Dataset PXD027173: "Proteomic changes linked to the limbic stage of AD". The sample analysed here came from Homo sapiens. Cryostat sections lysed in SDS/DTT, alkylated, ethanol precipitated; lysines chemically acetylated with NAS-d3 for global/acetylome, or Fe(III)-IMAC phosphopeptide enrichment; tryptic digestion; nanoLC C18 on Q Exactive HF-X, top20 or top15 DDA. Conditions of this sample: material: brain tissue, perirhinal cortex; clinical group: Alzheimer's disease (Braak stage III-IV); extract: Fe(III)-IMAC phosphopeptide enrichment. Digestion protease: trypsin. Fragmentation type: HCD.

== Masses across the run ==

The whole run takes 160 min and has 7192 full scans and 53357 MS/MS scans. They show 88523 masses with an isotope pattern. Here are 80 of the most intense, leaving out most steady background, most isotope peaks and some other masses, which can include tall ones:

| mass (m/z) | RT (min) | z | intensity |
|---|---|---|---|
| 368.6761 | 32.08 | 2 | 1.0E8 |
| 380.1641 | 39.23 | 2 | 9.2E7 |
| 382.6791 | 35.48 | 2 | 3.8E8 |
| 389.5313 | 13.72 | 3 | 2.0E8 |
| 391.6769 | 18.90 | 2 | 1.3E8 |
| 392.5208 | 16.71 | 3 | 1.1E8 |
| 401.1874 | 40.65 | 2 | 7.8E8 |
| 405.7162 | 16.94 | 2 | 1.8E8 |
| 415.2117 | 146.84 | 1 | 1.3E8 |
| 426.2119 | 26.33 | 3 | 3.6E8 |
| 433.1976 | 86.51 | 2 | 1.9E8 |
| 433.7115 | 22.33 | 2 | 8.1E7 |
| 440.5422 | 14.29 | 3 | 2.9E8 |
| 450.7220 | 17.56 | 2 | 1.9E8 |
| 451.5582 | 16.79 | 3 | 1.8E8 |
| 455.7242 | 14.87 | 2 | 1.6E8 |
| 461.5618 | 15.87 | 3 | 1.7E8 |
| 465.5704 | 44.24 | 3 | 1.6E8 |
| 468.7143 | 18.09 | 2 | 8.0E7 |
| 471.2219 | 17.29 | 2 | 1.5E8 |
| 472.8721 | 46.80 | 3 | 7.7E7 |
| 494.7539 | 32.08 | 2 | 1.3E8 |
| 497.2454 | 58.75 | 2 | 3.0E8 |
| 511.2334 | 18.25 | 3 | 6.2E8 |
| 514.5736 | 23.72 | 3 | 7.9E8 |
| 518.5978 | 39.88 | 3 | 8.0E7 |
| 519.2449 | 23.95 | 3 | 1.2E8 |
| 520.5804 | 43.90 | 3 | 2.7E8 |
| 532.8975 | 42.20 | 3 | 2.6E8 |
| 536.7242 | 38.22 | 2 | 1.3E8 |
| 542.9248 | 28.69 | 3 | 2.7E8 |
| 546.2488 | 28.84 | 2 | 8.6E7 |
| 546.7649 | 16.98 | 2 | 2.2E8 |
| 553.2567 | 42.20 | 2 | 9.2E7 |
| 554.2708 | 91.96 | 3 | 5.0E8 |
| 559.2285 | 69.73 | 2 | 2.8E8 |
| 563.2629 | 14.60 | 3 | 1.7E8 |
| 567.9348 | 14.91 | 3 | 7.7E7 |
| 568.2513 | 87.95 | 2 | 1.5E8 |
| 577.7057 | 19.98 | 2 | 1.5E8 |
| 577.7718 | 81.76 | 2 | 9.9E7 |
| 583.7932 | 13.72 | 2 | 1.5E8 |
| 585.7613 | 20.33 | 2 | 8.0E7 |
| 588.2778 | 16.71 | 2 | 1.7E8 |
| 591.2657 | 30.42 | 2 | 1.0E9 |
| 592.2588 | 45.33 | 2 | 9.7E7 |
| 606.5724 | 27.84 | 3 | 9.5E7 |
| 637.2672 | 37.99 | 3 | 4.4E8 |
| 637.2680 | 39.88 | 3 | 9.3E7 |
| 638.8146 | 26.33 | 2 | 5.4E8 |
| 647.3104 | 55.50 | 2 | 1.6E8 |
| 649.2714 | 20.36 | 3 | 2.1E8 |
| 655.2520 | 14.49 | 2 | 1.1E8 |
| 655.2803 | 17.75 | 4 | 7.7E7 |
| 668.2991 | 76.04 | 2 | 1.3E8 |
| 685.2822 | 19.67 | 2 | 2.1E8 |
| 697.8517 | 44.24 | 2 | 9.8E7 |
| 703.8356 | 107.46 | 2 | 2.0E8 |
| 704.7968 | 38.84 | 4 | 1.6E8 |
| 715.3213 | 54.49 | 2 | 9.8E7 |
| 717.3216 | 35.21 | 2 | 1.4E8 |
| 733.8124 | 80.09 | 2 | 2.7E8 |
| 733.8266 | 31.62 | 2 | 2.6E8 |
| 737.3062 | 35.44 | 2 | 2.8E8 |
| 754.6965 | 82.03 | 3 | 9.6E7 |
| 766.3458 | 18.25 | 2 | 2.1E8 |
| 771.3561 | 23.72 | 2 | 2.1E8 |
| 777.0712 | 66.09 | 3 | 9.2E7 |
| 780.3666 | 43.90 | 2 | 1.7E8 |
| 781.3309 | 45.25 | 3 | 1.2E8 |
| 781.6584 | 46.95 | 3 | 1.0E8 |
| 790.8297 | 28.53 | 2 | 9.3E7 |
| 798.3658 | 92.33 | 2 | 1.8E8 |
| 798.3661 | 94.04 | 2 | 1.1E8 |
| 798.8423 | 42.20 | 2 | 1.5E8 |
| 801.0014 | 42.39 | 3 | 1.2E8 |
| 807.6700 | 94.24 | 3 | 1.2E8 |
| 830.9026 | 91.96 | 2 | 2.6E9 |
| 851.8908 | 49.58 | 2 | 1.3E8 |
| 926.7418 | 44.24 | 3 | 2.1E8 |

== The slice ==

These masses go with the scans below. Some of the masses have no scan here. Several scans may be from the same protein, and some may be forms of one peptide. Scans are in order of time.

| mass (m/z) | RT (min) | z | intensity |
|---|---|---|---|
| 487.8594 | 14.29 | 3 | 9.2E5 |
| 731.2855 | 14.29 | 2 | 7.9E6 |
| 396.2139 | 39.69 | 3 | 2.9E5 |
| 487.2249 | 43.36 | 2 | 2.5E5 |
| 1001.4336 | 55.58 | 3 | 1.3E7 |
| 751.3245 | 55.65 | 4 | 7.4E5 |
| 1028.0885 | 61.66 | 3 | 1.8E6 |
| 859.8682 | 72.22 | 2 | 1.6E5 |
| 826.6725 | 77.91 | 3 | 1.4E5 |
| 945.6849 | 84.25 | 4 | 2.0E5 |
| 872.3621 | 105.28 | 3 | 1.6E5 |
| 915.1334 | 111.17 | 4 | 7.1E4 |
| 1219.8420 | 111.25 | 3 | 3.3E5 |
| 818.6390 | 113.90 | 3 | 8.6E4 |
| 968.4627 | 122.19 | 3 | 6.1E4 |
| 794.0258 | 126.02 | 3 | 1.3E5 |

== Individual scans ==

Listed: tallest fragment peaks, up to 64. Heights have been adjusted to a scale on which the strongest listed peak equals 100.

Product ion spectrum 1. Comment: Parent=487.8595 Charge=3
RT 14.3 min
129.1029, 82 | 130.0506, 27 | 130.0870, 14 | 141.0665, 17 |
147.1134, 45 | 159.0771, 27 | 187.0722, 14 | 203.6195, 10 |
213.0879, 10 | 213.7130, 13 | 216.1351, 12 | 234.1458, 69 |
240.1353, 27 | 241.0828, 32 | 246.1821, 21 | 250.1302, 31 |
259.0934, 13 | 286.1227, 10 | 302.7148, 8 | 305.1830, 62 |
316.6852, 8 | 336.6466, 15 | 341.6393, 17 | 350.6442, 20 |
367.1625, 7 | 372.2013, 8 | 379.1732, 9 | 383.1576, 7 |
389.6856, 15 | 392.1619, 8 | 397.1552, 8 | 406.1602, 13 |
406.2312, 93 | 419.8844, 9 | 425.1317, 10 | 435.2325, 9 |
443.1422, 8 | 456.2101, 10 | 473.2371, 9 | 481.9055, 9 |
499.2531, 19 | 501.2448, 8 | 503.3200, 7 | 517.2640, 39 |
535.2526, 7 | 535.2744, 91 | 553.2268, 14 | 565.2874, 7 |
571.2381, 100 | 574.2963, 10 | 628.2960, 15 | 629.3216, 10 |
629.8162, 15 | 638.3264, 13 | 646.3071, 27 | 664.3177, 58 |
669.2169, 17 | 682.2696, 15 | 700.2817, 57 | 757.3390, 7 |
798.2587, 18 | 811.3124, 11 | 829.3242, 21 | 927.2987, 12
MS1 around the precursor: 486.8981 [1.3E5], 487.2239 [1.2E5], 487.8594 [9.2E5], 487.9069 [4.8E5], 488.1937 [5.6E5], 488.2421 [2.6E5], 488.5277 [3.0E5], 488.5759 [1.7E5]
What each peak is:
- y1-H2O, 129.1029
- y1-NH3, 130.0870
- internal AS-H2O, 141.0665
- y1, 147.1134
- internal AS, 159.0771
- y4^2, 203.6195
- y2-H2O, 216.1351
- y2, 234.1458
- b2-H2O, 240.1353
- internal EE-H2O, 241.0828
- internal EE, 259.0934
- b5-H3PO4^2, 286.1227
- y3, 305.1830
- b6-H3PO4^2, 350.6442
- y4, 406.2312
- b4-H3PO4, 456.2101
- y5-H2O, 517.2640
- y5, 535.2744
- b5-H3PO4, 571.2381
- y6-H2O, 646.3071
- y6, 664.3177
- b5, 669.2169
- b6-H3PO4, 700.2817
- b6, 798.2587
- b7-H3PO4, 829.3242
- b7, 927.2987
Best candidate: KEES[+79.9663]DEEETASK (confidence 99%)
Source protein: Uncharacterized protein KIAA1671 (KIAA1671, Q9BY89)

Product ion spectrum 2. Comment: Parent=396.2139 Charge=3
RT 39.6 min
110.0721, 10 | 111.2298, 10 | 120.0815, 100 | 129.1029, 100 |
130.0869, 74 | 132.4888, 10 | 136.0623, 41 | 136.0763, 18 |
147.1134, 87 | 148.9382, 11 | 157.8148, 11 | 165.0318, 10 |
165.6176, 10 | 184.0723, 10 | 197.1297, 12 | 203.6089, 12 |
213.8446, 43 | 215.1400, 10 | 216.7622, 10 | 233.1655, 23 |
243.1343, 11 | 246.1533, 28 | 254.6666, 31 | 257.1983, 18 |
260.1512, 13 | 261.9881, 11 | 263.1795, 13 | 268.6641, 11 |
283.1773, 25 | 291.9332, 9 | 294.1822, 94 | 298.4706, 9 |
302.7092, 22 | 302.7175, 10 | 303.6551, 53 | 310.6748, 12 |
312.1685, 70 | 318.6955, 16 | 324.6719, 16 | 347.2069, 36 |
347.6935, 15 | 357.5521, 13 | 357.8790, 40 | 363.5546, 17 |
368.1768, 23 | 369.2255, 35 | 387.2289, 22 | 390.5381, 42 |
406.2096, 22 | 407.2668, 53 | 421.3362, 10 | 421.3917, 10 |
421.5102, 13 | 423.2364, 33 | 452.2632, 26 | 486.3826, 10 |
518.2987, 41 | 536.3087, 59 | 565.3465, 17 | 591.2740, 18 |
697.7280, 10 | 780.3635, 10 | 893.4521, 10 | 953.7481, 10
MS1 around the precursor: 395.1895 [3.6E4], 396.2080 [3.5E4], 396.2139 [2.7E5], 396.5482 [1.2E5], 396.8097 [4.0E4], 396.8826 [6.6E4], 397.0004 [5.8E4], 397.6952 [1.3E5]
What each peak is:
- imm(F), 120.0815
- b2^2, 129.1029
- y1-NH3, 130.0869
- y1, 147.1134
- internal LE-CO, 215.1400
- internal LE, 243.1343
- b2, 257.1983
- y2, 294.1822
- prec-H3PO4^3, 363.5546
- prec-NH3^3, 390.5381
- y3, 407.2668
- y4-H2O, 518.2987
- y4, 536.3087
- b6, 780.3635
- b7, 893.4521
Best candidate: KKS[+79.9663]NLELFK (confidence 99%)
Source protein: U2 snRNP-associated SURP motif-containing protein (U2SURP, O15042)

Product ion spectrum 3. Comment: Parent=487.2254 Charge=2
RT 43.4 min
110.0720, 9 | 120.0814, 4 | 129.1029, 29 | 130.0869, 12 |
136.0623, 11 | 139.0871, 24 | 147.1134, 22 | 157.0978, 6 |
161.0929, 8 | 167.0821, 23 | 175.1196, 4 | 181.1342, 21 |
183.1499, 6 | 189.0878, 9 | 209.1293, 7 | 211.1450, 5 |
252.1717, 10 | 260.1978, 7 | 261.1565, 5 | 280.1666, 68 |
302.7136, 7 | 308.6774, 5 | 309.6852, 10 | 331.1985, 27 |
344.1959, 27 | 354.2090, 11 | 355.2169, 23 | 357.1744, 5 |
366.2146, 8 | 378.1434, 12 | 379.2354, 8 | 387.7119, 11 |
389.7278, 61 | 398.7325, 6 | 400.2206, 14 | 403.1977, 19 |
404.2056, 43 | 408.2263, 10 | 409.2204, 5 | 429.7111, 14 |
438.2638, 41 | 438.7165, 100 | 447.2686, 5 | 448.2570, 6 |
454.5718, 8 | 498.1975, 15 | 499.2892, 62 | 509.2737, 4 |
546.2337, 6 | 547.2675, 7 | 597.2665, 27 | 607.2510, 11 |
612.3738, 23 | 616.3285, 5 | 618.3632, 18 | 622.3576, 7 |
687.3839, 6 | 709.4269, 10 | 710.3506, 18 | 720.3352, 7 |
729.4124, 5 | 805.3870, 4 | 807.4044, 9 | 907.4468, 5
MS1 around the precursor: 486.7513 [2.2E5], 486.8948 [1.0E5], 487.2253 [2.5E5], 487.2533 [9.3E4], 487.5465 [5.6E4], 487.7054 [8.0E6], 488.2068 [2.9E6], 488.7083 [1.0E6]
What each peak is:
- imm(F), 120.0814
- y1-H2O, 129.1029
- y1-NH3, 130.0869
- y1, 147.1134
- a2, 161.0929
- b2, 189.0878
- y2, 261.1565
- y5^2, 309.6852
- y6-H3PO4^2, 344.1959
- y7-H3PO4^2, 387.7119
- y3, 408.2263
- y5, 618.3632
- y6-H3PO4, 687.3839
Best candidate: TSS[+79.9663]PLFNK (confidence 90%)
Source protein: Uncharacterized protein KIAA1671 (KIAA1671, Q9BY89)

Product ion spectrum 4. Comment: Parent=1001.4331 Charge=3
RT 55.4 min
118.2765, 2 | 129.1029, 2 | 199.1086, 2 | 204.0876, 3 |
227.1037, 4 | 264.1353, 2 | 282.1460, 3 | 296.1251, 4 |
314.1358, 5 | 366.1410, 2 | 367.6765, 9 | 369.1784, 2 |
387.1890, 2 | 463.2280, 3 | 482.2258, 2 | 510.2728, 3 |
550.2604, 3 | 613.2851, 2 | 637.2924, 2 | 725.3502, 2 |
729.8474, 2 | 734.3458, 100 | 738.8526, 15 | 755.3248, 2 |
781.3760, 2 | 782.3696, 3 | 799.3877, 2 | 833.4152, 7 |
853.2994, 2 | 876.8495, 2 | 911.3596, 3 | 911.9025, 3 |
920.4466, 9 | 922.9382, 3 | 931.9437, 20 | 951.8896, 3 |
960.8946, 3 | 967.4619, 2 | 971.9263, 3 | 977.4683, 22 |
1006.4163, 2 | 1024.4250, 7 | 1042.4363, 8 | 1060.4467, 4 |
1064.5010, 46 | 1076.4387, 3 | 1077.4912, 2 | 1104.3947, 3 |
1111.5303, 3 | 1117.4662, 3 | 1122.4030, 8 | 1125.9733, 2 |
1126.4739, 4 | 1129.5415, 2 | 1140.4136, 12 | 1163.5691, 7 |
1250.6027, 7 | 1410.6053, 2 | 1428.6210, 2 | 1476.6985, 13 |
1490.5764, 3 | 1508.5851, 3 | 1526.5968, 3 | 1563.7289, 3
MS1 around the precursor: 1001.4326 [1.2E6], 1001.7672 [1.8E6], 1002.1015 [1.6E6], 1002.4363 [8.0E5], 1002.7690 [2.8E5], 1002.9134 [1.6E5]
What each peak is:
- internal PT, 199.1086
- internal PE, 227.1037
- internal PSE-H2O, 296.1251
- internal PSE, 314.1358
- y8^2, 367.6765
- internal PTTS, 387.1890
- y5, 463.2280
- y6, 550.2604
- internal PTTSPE, 613.2851
- y7, 637.2924
- y16-H2O^2, 729.8474
- y8, 734.3458
- y16^2, 738.8526
- b7-H3PO4, 755.3248
- y17^2, 782.3696
- y9, 833.4152
- b7, 853.2994
- b16^2, 876.8495
- b17-H2O^2, 911.3596
- y10, 920.4466
- y20-H2O^2, 922.9382
- y20^2, 931.9437
- b18-H2O^2, 960.8946
- y21^2, 967.4619
- y11, 977.4683
- b10-H3PO4, 1042.4363
- y12, 1064.5010
- b21-H2O^2, 1076.4387
- b10-H2O, 1122.4030
- b22-H2O^2, 1125.9733
- b22-NH3^2, 1126.4739
- b10, 1140.4136
- y13, 1163.5691
- y14, 1250.6027
- b14-H3PO4, 1428.6210
- y16, 1476.6985
- b14-H2O, 1508.5851
- b14, 1526.5968
- y17, 1563.7289
Best candidate: EDKS[+79.9663]PSEESAPTTSPESVSGSVPSSGSSGR (confidence 90%); EDKSPS[+79.9663]EESAPTTSPESVSGSVPSSGSSGR (confidence 5%)
The site of the modification is ambiguous.
Source protein: UV excision repair protein RAD23 homolog A (RAD23A, P54725)

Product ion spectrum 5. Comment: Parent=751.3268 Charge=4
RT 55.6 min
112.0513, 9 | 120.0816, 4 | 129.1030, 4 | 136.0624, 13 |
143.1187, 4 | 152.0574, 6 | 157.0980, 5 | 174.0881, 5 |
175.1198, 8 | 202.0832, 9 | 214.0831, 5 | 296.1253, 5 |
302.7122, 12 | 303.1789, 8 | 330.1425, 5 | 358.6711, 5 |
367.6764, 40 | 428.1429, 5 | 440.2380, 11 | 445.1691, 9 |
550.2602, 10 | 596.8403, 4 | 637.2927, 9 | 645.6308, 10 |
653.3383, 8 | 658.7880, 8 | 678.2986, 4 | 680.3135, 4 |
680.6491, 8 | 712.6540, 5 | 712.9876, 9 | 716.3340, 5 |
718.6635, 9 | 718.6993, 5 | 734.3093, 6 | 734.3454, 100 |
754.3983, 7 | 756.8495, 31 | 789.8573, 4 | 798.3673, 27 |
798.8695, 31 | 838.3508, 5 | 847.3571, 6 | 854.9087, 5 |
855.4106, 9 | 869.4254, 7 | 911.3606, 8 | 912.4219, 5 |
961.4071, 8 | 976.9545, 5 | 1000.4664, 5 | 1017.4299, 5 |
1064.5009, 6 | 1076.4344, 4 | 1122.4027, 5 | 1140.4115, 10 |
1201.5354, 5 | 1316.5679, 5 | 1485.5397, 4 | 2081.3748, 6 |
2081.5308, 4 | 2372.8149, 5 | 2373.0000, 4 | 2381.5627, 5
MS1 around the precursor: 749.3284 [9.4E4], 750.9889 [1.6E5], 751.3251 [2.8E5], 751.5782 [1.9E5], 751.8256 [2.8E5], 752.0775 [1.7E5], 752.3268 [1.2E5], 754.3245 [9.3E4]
What each peak is:
- y1, 175.1198
- y8-H2O^2, 358.6711
- y8^2, 367.6764
- y6, 550.2602
- y7, 637.2927
- y8-H2O, 716.3340
- y8, 734.3454
- b17-H2O^2, 911.3606
- y12, 1064.5009
- b21-H2O^2, 1076.4344
- b10-H2O, 1122.4027
- b10, 1140.4115
Best candidate: EDKS[+79.9663]PSEESAPTTSPESVSGSVPSSGSSGR (confidence 50%); EDKSPS[+79.9663]EESAPTTSPESVSGSVPSSGSSGR (confidence 10%)
The site of the modification is ambiguous.
Source protein: UV excision repair protein RAD23 homolog A (RAD23A, P54725), if the peptide is right

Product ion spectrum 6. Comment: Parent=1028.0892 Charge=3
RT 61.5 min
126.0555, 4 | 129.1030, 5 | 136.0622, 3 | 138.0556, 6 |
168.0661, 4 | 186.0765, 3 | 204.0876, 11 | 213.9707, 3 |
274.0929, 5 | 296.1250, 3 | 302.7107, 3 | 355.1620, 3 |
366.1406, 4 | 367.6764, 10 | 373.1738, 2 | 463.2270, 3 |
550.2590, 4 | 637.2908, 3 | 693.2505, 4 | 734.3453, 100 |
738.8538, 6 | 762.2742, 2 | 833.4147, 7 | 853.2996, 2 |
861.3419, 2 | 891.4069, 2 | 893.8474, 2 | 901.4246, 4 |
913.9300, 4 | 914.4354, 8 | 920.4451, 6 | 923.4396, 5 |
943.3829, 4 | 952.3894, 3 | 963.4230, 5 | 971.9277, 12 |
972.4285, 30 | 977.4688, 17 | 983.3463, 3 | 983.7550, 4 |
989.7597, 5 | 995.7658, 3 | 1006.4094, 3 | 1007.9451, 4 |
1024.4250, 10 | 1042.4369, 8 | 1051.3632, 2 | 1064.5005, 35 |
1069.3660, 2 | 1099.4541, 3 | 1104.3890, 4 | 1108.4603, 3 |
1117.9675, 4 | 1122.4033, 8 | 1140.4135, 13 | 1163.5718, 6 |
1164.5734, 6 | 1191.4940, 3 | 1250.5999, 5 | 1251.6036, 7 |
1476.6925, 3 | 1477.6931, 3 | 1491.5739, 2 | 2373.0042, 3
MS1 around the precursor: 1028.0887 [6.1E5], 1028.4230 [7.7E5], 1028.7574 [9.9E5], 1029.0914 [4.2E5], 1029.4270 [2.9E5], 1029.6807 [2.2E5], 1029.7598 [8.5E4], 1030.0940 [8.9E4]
Relative to scan 4, the neutral mass is about 79.97 Da heavier. Recurring here: that scan's y9, y10, y11, y12, y13, y14, y16 and y16^2. Shifted by that mass, divided by the ion's charge: scan 4's y20^2 to 971.9277.
What each peak is:
- b3-H2O, 355.1620
- y8^2, 367.6764
- b3, 373.1738
- y5, 463.2270
- y6, 550.2590
- y7, 637.2908
- internal PTTS[+79.9663]PE, 693.2505
- y8, 734.3453
- y16^2, 738.8538
- y9, 833.4147
- b7, 853.2996
- y10, 920.4451
- y20^2, 971.9277
- y11, 977.4688
- b10-H3PO4, 1042.4369
- b9-H2O, 1051.3632
- y12, 1064.5005
- b9, 1069.3660
- b10-H2O, 1122.4033
- b10, 1140.4135
- y13, 1163.5718
- y13 M+1, 1164.5734
- y14, 1250.5999
- y14 M+1, 1251.6036
- y16, 1476.6925
- y16 M+1, 1477.6931
Best candidate: EDKS[+79.9663]PSEESAPTTS[+79.9663]PESVSGSVPSSGSSGR (confidence 70%); EDKSPS[+79.9663]EESAPTTS[+79.9663]PESVSGSVPSSGSSGR (confidence 10%); EDKS[+79.9663]PSEESAPTT[+79.9663]SPESVSGSVPSSGSSGR (confidence 10%); EDKS[+79.9663]PSEESAPT[+79.9663]TSPESVSGSVPSSGSSGR (confidence 5%)
The site of the modification is ambiguous.
Source protein: UV excision repair protein RAD23 homolog A (RAD23A, P54725)

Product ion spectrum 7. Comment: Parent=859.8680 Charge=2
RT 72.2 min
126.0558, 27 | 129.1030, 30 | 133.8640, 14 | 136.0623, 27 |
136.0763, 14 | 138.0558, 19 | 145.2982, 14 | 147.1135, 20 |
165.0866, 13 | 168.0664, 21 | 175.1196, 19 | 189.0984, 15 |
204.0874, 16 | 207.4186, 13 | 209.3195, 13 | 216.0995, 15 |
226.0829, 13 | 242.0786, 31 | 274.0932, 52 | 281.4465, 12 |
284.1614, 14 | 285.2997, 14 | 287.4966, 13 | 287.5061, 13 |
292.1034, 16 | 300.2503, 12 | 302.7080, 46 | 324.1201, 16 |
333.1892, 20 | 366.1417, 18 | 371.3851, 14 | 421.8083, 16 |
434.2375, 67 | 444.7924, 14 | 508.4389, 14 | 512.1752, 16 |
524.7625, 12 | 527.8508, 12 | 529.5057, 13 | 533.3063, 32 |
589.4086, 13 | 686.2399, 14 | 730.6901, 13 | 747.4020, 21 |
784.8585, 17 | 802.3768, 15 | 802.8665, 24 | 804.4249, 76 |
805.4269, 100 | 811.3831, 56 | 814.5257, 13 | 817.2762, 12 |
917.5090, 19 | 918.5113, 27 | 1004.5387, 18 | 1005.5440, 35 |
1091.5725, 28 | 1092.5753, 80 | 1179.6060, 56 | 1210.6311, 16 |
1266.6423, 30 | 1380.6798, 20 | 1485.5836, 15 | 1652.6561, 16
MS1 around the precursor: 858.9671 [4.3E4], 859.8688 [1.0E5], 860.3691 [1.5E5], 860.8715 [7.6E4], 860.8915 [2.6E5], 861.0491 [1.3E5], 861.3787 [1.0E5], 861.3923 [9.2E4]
What each peak is:
- y1, 175.1196
- b3-H3PO4, 242.0786
- y3, 333.1892
- y4, 434.2375
- y5, 533.3063
- y7, 747.4020
- y8, 804.4249
- y9, 917.5090
- y10, 1004.5387
- y11, 1091.5725
Best candidate: S[+79.9663]GDNSSSSLGDVVTGTR (confidence 35%); SGDNSS[+79.9663]SSLGDVVTGTR (confidence 30%); SGDNS[+79.9663]SSSLGDVVTGTR (confidence 30%)
The site of the modification is ambiguous.
Source protein: Voltage-dependent L-type calcium channel subunit beta-1 (CACNB1, Q02641)

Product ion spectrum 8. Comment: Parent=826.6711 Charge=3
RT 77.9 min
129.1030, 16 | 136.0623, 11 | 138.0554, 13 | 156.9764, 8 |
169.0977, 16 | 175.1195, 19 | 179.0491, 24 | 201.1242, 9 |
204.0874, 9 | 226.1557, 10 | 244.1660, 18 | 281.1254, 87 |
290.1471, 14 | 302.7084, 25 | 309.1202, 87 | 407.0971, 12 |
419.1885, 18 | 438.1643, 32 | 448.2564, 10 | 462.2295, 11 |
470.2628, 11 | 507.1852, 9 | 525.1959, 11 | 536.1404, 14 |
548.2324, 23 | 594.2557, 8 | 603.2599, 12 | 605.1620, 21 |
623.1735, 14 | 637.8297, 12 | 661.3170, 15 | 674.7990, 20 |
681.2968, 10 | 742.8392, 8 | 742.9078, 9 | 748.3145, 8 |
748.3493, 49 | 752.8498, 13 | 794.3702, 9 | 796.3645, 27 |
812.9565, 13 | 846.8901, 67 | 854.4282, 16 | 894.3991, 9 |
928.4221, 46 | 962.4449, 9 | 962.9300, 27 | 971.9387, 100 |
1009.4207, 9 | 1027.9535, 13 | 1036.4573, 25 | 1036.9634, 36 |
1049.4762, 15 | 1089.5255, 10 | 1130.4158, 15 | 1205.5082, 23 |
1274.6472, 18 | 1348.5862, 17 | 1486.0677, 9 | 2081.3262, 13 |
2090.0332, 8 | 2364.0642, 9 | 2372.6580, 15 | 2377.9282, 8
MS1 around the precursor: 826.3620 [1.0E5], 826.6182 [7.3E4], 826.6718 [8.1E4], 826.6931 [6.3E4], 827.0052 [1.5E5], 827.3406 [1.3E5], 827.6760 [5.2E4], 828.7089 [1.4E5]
What each peak is:
- y1, 175.1195
- internal SL, 201.1242
- y2, 290.1471
- b4-H3PO4, 309.1202
- b4, 407.0971
- y3, 419.1885
- b5-H3PO4, 438.1643
- b6-H3PO4, 525.1959
- b5, 536.1404
- y4, 548.2324
- b6-H2O, 605.1620
- b6, 623.1735
- y5, 661.3170
- y12^2, 674.7990
- y6, 748.3493
- y13^2, 752.8498
- y14^2, 796.3645
- y15^2, 846.8901
- y16^2, 928.4221
- y8, 962.4449
- y17-H2O^2, 962.9300
- y17^2, 971.9387
- y18-NH3^2, 1027.9535
- y18^2, 1036.4573
- y18^2 M+1, 1036.9634
- y9, 1049.4762
- b10, 1130.4158
- y12, 1348.5862
Best candidate: [-17.0265]-QGS[+79.9663]AESYTSRPSDSDVSLEEDR (confidence 99%)
Source protein: Voltage-dependent L-type calcium channel subunit beta-1 (CACNB1, Q02641)

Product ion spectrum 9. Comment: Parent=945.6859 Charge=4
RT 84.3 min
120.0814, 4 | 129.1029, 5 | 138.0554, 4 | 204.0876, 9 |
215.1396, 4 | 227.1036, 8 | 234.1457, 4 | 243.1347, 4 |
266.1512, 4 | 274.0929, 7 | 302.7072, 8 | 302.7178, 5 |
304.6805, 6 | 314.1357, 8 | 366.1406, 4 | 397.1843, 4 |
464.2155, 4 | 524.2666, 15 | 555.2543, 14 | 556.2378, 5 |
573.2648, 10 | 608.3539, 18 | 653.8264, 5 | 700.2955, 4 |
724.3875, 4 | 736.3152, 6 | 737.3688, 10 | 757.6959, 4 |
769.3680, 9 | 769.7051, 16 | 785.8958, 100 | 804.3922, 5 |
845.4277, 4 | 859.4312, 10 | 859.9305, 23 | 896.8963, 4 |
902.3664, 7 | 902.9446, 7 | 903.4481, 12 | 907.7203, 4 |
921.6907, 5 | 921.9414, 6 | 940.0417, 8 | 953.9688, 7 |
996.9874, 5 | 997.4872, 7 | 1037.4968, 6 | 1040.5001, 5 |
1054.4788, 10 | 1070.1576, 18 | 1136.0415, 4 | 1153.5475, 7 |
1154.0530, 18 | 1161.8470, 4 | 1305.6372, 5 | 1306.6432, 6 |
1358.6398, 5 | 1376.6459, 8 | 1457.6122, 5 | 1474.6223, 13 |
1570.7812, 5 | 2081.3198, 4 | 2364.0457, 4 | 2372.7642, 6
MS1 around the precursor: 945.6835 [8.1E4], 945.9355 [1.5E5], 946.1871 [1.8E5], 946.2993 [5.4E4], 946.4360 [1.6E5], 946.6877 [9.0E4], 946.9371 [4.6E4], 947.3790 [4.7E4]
What each peak is:
- imm(F), 120.0814
- internal PE, 227.1036
- internal APP, 266.1512
- y6^2, 304.6805
- internal PES, 314.1357
- b5-H2O, 397.1843
- y16^3, 524.2666
- b7-H2O, 555.2543
- b7-NH3, 556.2378
- b7, 573.2648
- y6, 608.3539
- y15^2, 737.3688
- y23^3, 769.3680
- y23^3 M+1, 769.7051
- y16^2, 785.8958
- y17^2, 859.4312
- y18^2, 902.9446
- y18^2 M+1, 903.4481
- y20^2, 996.9874
- y20^2 M+1, 997.4872
- y21^2, 1040.5001
- b12, 1054.4788
- y23^2, 1153.5475
- y23^2 M+1, 1154.0530
- y13, 1305.6372
- y13 M+1, 1306.6432
- b16-H3PO4, 1376.6459
- b16, 1474.6223
- y16, 1570.7812
Best candidate: AGQGTSAPPEASPT[+79.9663]AAPESSTSFPPAPTSGMSHPPPAAR (confidence 50%); AGQGTSAPPEAS[+79.9663]PTAAPESSTSFPPAPTSGMSHPPPAAR (confidence 40%)
The site of the modification is ambiguous.
Source protein: UV excision repair protein RAD23 homolog A (RAD23A, P54725)

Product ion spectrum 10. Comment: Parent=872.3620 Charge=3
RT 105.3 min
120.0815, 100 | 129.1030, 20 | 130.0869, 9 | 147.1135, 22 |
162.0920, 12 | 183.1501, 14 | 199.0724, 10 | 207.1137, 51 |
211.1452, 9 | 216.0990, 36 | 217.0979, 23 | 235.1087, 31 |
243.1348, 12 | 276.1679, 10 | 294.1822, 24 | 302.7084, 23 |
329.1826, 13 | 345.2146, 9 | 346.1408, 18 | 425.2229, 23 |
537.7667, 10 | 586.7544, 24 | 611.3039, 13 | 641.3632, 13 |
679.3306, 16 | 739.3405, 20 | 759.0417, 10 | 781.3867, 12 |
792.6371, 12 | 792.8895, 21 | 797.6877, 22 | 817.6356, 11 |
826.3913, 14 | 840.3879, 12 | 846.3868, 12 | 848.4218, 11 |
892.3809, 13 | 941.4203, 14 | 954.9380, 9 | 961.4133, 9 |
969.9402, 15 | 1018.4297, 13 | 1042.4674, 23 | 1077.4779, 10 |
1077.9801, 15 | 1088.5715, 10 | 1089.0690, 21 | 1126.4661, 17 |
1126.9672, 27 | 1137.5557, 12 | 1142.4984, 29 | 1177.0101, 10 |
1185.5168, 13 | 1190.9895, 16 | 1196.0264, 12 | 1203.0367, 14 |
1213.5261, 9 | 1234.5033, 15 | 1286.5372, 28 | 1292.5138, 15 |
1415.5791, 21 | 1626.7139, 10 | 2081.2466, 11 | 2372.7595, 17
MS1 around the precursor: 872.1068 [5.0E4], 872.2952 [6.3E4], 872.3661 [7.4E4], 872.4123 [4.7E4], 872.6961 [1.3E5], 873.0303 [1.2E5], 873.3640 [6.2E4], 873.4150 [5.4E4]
What each peak is:
- imm(F), 120.0815
- y1-H2O, 129.1030
- y1-NH3, 130.0869
- y1, 147.1135
- internal PL-CO, 183.1501
- a2, 207.1137
- internal PL, 211.1452
- internal NT, 216.0990
- b2-H2O, 217.0979
- b2, 235.1087
- internal LE, 243.1348
- y2, 294.1822
- b3-H2O, 346.1408
- y3, 425.2229
- y4, 611.3039
- y6, 826.3913
- b8-H3PO4, 892.3809
- y7, 941.4203
- y16^2, 1018.4297
- y8, 1042.4674
- y18-H3PO4^2, 1077.4779
- y18-H3PO4^2 M+1, 1077.9801
- y18^2, 1126.4661
- y18^2 M+1, 1126.9672
- y20-H3PO4^2, 1185.5168
- y19^2, 1190.9895
- y20^2, 1234.5033
- y10, 1286.5372
- y11, 1415.5791
Best candidate: FSESESRS[+79.9663]PLEDETDNTWMFK (confidence 85%); FSESES[+79.9663]RSPLEDETDNTWMFK (confidence 10%)
The site of the modification is ambiguous.
Source protein: Uncharacterized protein KIAA1671 (KIAA1671, Q9BY89)

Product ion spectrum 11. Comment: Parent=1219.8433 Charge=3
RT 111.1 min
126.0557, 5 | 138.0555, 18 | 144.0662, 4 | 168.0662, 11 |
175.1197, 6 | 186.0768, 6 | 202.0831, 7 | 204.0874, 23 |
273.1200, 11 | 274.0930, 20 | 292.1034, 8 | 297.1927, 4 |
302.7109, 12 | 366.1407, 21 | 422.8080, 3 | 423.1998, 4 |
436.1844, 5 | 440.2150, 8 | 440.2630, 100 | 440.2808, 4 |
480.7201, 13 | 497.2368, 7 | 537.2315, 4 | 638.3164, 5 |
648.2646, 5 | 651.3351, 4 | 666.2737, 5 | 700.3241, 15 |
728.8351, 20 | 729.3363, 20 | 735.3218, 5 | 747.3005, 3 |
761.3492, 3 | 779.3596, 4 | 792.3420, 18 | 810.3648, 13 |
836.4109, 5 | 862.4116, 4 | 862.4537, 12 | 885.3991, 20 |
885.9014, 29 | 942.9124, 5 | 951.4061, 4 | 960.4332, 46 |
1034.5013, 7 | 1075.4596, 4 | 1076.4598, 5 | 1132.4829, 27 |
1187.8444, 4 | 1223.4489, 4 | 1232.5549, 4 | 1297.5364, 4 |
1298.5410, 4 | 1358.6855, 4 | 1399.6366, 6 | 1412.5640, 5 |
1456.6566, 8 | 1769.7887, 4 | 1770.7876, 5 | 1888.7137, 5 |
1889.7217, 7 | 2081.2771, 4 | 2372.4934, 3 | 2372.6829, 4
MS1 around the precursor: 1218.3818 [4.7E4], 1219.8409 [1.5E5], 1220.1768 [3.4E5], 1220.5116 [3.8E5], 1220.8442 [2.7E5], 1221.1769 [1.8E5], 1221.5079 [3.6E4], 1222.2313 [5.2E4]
What each peak is:
- y1, 175.1197
- b2, 202.0831
- b3, 273.1200
- b4, 436.1844
- internal PGLGD, 440.2150
- y4, 440.2630
- y10^2, 480.7201
- b5, 537.2315
- b6-H2O, 648.2646
- y15-H3PO4^2, 651.3351
- b6, 666.2737
- y15^2, 700.3241
- y16^2, 728.8351
- y16^2 M+1, 729.3363
- y7, 735.3218
- b7-H2O, 761.3492
- b7, 779.3596
- y8, 792.3420
- y19-H3PO4^2, 836.4109
- y10-H3PO4, 862.4537
- y19^2, 885.3991
- y19^2 M+1, 885.9014
- y20^2, 942.9124
- b9, 951.4061
- y10, 960.4332
- y12-H3PO4, 1034.5013
- y11, 1075.4596
- y11 M+1, 1076.4598
- y12, 1132.4829
- b12, 1297.5364
- b12 M+1, 1298.5410
- y16-H3PO4, 1358.6855
- y15, 1399.6366
- b13, 1412.5640
- y16, 1456.6566
- y19, 1769.7887
- y19 M+1, 1770.7876
- b17, 1888.7137
- b17 M+1, 1889.7217
Best candidate: NSAYTELGDSC[+57.0215]VDMETDPSEGPGLGDPAGGGT[+79.9663]PPAR (confidence 99%)
Source protein: Voltage-dependent L-type calcium channel subunit beta-1 (CACNB1, Q02641)

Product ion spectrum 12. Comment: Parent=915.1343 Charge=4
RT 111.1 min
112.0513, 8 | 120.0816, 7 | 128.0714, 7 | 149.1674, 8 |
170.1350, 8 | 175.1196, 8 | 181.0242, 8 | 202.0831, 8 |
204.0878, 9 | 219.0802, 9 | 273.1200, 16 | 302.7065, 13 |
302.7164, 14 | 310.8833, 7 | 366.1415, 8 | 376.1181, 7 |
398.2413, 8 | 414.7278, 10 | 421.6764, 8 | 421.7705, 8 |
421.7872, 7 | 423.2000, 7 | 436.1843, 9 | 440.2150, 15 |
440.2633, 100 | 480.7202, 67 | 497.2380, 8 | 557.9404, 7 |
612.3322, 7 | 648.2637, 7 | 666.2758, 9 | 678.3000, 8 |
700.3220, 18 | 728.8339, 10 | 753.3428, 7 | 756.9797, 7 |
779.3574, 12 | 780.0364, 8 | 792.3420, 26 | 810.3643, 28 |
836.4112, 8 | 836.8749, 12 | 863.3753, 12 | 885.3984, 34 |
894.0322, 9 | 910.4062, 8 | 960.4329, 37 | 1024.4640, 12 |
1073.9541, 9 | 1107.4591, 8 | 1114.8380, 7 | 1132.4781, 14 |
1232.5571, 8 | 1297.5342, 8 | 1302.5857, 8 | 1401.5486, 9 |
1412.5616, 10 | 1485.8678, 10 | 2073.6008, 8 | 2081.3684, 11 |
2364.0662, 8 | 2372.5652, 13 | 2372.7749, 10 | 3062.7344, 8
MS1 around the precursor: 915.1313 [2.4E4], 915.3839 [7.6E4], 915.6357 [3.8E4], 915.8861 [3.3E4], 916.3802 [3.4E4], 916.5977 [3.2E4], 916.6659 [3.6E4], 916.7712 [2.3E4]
The same neutral mass as scan 11, at another charge and at about the same time. The peaks in common include that scan's y4, y8, y10, y10^2, y12, y15^2, y16^2 and y19^2.
What each peak is:
- y1, 175.1196
- b2, 202.0831
- b3, 273.1200
- internal DME, 376.1181
- b4, 436.1843
- internal PGLGD, 440.2150
- y4, 440.2633
- y10^2, 480.7202
- b6-H2O, 648.2637
- b6, 666.2758
- y6, 678.3000
- y15^2, 700.3220
- y16^2, 728.8339
- b7, 779.3574
- y8, 792.3420
- y19-H3PO4^2, 836.4112
- y18^2, 836.8749
- y9, 863.3753
- y19^2, 885.3984
- y10, 960.4329
- y12, 1132.4781
- b12, 1297.5342
- y14, 1302.5857
- b13, 1412.5616
Best candidate: NSAYTELGDSC[+57.0215]VDMETDPSEGPGLGDPAGGGT[+79.9663]PPAR (confidence 99%)
Source protein: Voltage-dependent L-type calcium channel subunit beta-1 (CACNB1, Q02641)

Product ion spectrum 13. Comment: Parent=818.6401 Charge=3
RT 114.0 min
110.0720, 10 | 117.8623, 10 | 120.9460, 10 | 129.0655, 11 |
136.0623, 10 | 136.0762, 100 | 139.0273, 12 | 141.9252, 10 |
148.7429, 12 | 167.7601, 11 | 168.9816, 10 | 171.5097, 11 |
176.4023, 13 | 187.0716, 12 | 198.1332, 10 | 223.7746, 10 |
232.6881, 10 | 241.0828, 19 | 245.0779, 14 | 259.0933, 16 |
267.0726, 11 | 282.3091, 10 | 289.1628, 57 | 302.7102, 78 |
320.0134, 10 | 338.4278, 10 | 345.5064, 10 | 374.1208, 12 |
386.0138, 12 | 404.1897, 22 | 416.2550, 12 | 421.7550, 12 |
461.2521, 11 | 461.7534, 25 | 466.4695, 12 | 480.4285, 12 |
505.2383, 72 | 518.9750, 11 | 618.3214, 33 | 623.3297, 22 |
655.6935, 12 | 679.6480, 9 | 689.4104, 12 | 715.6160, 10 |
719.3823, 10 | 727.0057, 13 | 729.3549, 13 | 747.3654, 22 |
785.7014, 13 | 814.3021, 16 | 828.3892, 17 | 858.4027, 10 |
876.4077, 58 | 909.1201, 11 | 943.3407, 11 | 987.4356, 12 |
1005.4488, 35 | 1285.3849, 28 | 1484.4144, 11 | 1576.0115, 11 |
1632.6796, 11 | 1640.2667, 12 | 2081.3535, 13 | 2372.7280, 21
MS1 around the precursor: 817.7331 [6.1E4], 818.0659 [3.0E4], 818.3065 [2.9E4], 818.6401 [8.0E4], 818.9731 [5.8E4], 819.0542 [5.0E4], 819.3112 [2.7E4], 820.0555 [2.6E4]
What each peak is:
- imm(Y), 136.0762
- internal EE-H2O, 241.0828
- internal ED, 245.0779
- internal EE, 259.0933
- y2, 289.1628
- internal EDE, 374.1208
- y3, 404.1897
- y4, 505.2383
- y5, 618.3214
- y6-H2O, 729.3549
- y6, 747.3654
- b7-H3PO4, 814.3021
- y7-H2O, 858.4027
- y7, 876.4077
- b8-H3PO4, 943.3407
- y8-H2O, 987.4356
- y8, 1005.4488
- b10, 1285.3849
Best candidate: QGS[+79.9663]WEDEEEDYEEELTDNR as its M+1 isotope (confidence 98%)
Source protein: Voltage-dependent L-type calcium channel subunit beta-1 (CACNB1, Q02641)

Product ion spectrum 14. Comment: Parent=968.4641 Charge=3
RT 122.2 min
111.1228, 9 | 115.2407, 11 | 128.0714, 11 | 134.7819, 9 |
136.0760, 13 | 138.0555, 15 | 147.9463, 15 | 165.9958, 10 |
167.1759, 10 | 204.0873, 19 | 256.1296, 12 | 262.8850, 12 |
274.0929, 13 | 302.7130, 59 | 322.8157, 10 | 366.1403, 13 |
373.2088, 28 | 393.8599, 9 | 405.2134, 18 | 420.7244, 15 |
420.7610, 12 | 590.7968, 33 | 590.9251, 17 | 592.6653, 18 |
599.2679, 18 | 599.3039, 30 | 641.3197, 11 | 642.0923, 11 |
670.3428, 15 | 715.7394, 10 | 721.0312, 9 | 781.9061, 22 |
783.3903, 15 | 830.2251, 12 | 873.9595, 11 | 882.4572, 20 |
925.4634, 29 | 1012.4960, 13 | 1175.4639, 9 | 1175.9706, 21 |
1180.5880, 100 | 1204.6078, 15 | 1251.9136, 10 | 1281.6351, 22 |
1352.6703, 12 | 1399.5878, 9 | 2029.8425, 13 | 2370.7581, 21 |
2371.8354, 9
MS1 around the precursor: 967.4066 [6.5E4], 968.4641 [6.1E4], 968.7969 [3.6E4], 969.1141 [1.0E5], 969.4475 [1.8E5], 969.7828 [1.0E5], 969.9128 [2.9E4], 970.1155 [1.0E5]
What each peak is:
- internal PAS, 256.1296
- y3, 373.2088
- y12^2, 590.7968
- b6-H3PO4, 599.2679
- y5, 599.3039
- y13^2, 641.3197
- y6, 670.3428
- y16^2, 781.9061
- b8-H3PO4, 783.3903
- b9-H3PO4, 882.4572
- y9, 925.4634
- y10, 1012.4960
- y12, 1180.5880
- y13, 1281.6351
- y14, 1352.6703
Best candidate: EDS[+79.9663]TLALAVGSESPLATPASPSAAPEPEK as its M+1 isotope (confidence 45%); EDST[+79.9663]LALAVGSESPLATPASPSAAPEPEK as its M+1 isotope (confidence 25%); EDSTLALAVGSES[+79.9663]PLATPASPSAAPEPEK as its M+1 isotope (confidence 10%)
The site of the modification is ambiguous.
Source protein: Uncharacterized protein KIAA1671 (KIAA1671, Q9BY89)

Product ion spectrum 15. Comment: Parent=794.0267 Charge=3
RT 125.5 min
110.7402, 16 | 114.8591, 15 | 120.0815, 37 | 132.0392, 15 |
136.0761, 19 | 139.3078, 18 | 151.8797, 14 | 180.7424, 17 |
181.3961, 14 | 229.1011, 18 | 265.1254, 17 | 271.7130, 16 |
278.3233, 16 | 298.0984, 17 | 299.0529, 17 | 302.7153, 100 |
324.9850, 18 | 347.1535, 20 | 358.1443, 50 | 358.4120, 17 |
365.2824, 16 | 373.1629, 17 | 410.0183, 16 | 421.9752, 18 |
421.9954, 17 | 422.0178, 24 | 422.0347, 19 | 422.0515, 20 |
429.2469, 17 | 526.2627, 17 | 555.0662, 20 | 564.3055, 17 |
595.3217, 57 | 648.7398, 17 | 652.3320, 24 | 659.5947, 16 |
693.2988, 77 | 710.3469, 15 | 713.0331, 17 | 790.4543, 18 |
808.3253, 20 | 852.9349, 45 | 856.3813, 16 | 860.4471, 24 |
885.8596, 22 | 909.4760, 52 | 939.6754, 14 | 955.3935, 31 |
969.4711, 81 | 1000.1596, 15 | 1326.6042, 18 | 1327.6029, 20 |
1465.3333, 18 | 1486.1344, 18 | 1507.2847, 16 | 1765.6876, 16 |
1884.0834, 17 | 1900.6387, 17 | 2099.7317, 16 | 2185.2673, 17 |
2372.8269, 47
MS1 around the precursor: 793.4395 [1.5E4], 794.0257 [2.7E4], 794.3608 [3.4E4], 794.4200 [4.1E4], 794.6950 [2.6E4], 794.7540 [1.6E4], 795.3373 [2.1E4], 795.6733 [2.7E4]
What each peak is:
- imm(F), 120.0815
- imm(Y), 136.0761
- y6^2, 347.1535
- internal PME, 358.1443
- y4, 429.2469
- y6-H3PO4, 595.3217
- internal PPSQEI, 652.3320
- y6, 693.2988
- y7-H3PO4, 710.3469
- y7, 808.3253
- b8, 856.3813
- y8, 955.3935
- b9, 969.4711
- b12, 1326.6042
- b12 M+1, 1327.6029
Best candidate: GPYPPSQEIPMEVFDPS[+79.9663]PQGK (confidence 90%)
Source protein: Voltage-dependent L-type calcium channel subunit beta-1 (CACNB1, Q02641)

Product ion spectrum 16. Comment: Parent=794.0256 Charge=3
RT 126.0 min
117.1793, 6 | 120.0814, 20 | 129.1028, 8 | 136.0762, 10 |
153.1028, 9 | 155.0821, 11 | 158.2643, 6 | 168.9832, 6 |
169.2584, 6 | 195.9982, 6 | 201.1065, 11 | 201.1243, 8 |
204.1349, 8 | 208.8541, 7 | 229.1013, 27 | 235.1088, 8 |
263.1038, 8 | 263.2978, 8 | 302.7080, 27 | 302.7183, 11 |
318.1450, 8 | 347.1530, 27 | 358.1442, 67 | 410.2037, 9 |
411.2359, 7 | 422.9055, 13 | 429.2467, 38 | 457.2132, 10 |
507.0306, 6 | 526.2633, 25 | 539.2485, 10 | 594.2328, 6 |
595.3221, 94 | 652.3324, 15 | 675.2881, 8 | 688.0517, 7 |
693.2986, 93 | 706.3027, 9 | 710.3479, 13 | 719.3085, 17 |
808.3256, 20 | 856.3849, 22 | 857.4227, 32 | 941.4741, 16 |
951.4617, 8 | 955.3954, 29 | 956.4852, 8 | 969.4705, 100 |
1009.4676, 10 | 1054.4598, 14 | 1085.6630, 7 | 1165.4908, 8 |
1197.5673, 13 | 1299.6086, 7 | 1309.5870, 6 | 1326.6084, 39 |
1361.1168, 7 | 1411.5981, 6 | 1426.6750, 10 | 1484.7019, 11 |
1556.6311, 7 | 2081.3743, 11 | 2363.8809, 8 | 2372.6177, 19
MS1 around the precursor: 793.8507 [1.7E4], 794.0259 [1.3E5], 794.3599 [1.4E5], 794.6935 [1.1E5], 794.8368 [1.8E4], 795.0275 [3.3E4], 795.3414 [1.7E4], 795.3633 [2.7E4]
Same precursor as scan 15. Shared peaks include scan 15's b8, b9, b12, y4, y6, y6^2, y7 and y8.
What each peak is:
- imm(F), 120.0814
- y1-H2O, 129.1028
- imm(Y), 136.0762
- b2, 155.0821
- internal PM-CO, 201.1065
- y2, 204.1349
- internal PM, 229.1013
- internal FD-CO, 235.1088
- internal FD, 263.1038
- b3, 318.1450
- y6^2, 347.1530
- internal PME, 358.1442
- internal PPSQ, 410.2037
- y4-H2O, 411.2359
- y4, 429.2467
- internal PMEV, 457.2132
- internal PPSQE, 539.2485
- y6-H3PO4, 595.3221
- internal PPSQEI, 652.3324
- y6-H2O, 675.2881
- y6, 693.2986
- y12^2, 706.3027
- y7-H3PO4, 710.3479
- internal PMEVFD, 719.3085
- y7, 808.3256
- b8, 856.3849
- y8-H3PO4, 857.4227
- a9, 941.4741
- b9-H2O, 951.4617
- y8, 955.3954
- y9-H3PO4, 956.4852
- b9, 969.4705
- y9, 1054.4598
- y10-H2O, 1165.4908
- b11, 1197.5673
- b12-NH3, 1309.5870
- b12, 1326.6084
- y12, 1411.5981
Best candidate: GPYPPSQEIPMEVFDPS[+79.9663]PQGK (confidence 99%)
Source protein: Voltage-dependent L-type calcium channel subunit beta-1 (CACNB1, Q02641)

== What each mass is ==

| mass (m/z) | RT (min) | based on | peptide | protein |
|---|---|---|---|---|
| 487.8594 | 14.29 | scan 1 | KEES[+79.9663]DEEETASK | KIAA1671 |
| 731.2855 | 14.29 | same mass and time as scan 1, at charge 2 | KEES[+79.9663]DEEETASK | KIAA1671 |
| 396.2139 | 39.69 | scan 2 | KKS[+79.9663]NLELFK | U2SURP |
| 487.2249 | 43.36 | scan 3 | TSS[+79.9663]PLFNK | KIAA1671 |
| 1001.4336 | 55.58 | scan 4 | EDKS[+79.9663]PSEESAPTTSPESVSGSVPSSGSSGR (site uncertain) | RAD23A |
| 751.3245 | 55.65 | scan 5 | EDKS[+79.9663]PSEESAPTTSPESVSGSVPSSGSSGR (only a guess) | RAD23A, if the peptide is right |
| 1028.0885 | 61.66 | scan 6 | EDKS[+79.9663]PSEESAPTTS[+79.9663]PESVSGSVPSSGSSGR (site uncertain) | RAD23A |
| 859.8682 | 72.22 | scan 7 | S[+79.9663]GDNSSSSLGDVVTGTR (site uncertain) | CACNB1 |
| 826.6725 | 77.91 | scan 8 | [-17.0265]-QGS[+79.9663]AESYTSRPSDSDVSLEEDR | CACNB1 |
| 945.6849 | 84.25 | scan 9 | AGQGTSAPPEASPT[+79.9663]AAPESSTSFPPAPTSGMSHPPPAAR (site uncertain) | RAD23A |
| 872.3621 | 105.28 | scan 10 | FSESESRS[+79.9663]PLEDETDNTWMFK (site uncertain) | KIAA1671 |
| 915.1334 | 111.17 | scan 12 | NSAYTELGDSC[+57.0215]VDMETDPSEGPGLGDPAGGGT[+79.9663]PPAR | CACNB1 |
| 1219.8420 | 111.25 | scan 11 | NSAYTELGDSC[+57.0215]VDMETDPSEGPGLGDPAGGGT[+79.9663]PPAR | CACNB1 |
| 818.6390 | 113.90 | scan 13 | QGS[+79.9663]WEDEEEDYEEELTDNR as its M+1 isotope | CACNB1 |
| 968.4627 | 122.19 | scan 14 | EDS[+79.9663]TLALAVGSESPLATPASPSAAPEPEK as its M+1 isotope (site uncertain) | KIAA1671 |
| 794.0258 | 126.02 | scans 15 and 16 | GPYPPSQEIPMEVFDPS[+79.9663]PQGK | CACNB1 |

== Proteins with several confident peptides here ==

- Scans 1, 3, 10 and 14: 4 peptides of Uncharacterized protein KIAA1671 (KIAA1671, Q9BY89). These scans cover residues 126-133, 446-474, 1668-1688 and 1698-1709 of its 1806 residues.
- Scans 4, 6 and 9: 2 peptides of UV excision repair protein RAD23 homolog A (RAD23A, P54725). These scans cover residues 81-149 of its 363 residues. Scan 5 may belong here too.
- Scans 7, 8, 11, 12, 13, 15 and 16: 5 peptides of Voltage-dependent L-type calcium channel subunit beta-1 (CACNB1, Q02641). These scans cover residues 10-30, 57-78, 186-202 and 509-563 of its 598 residues.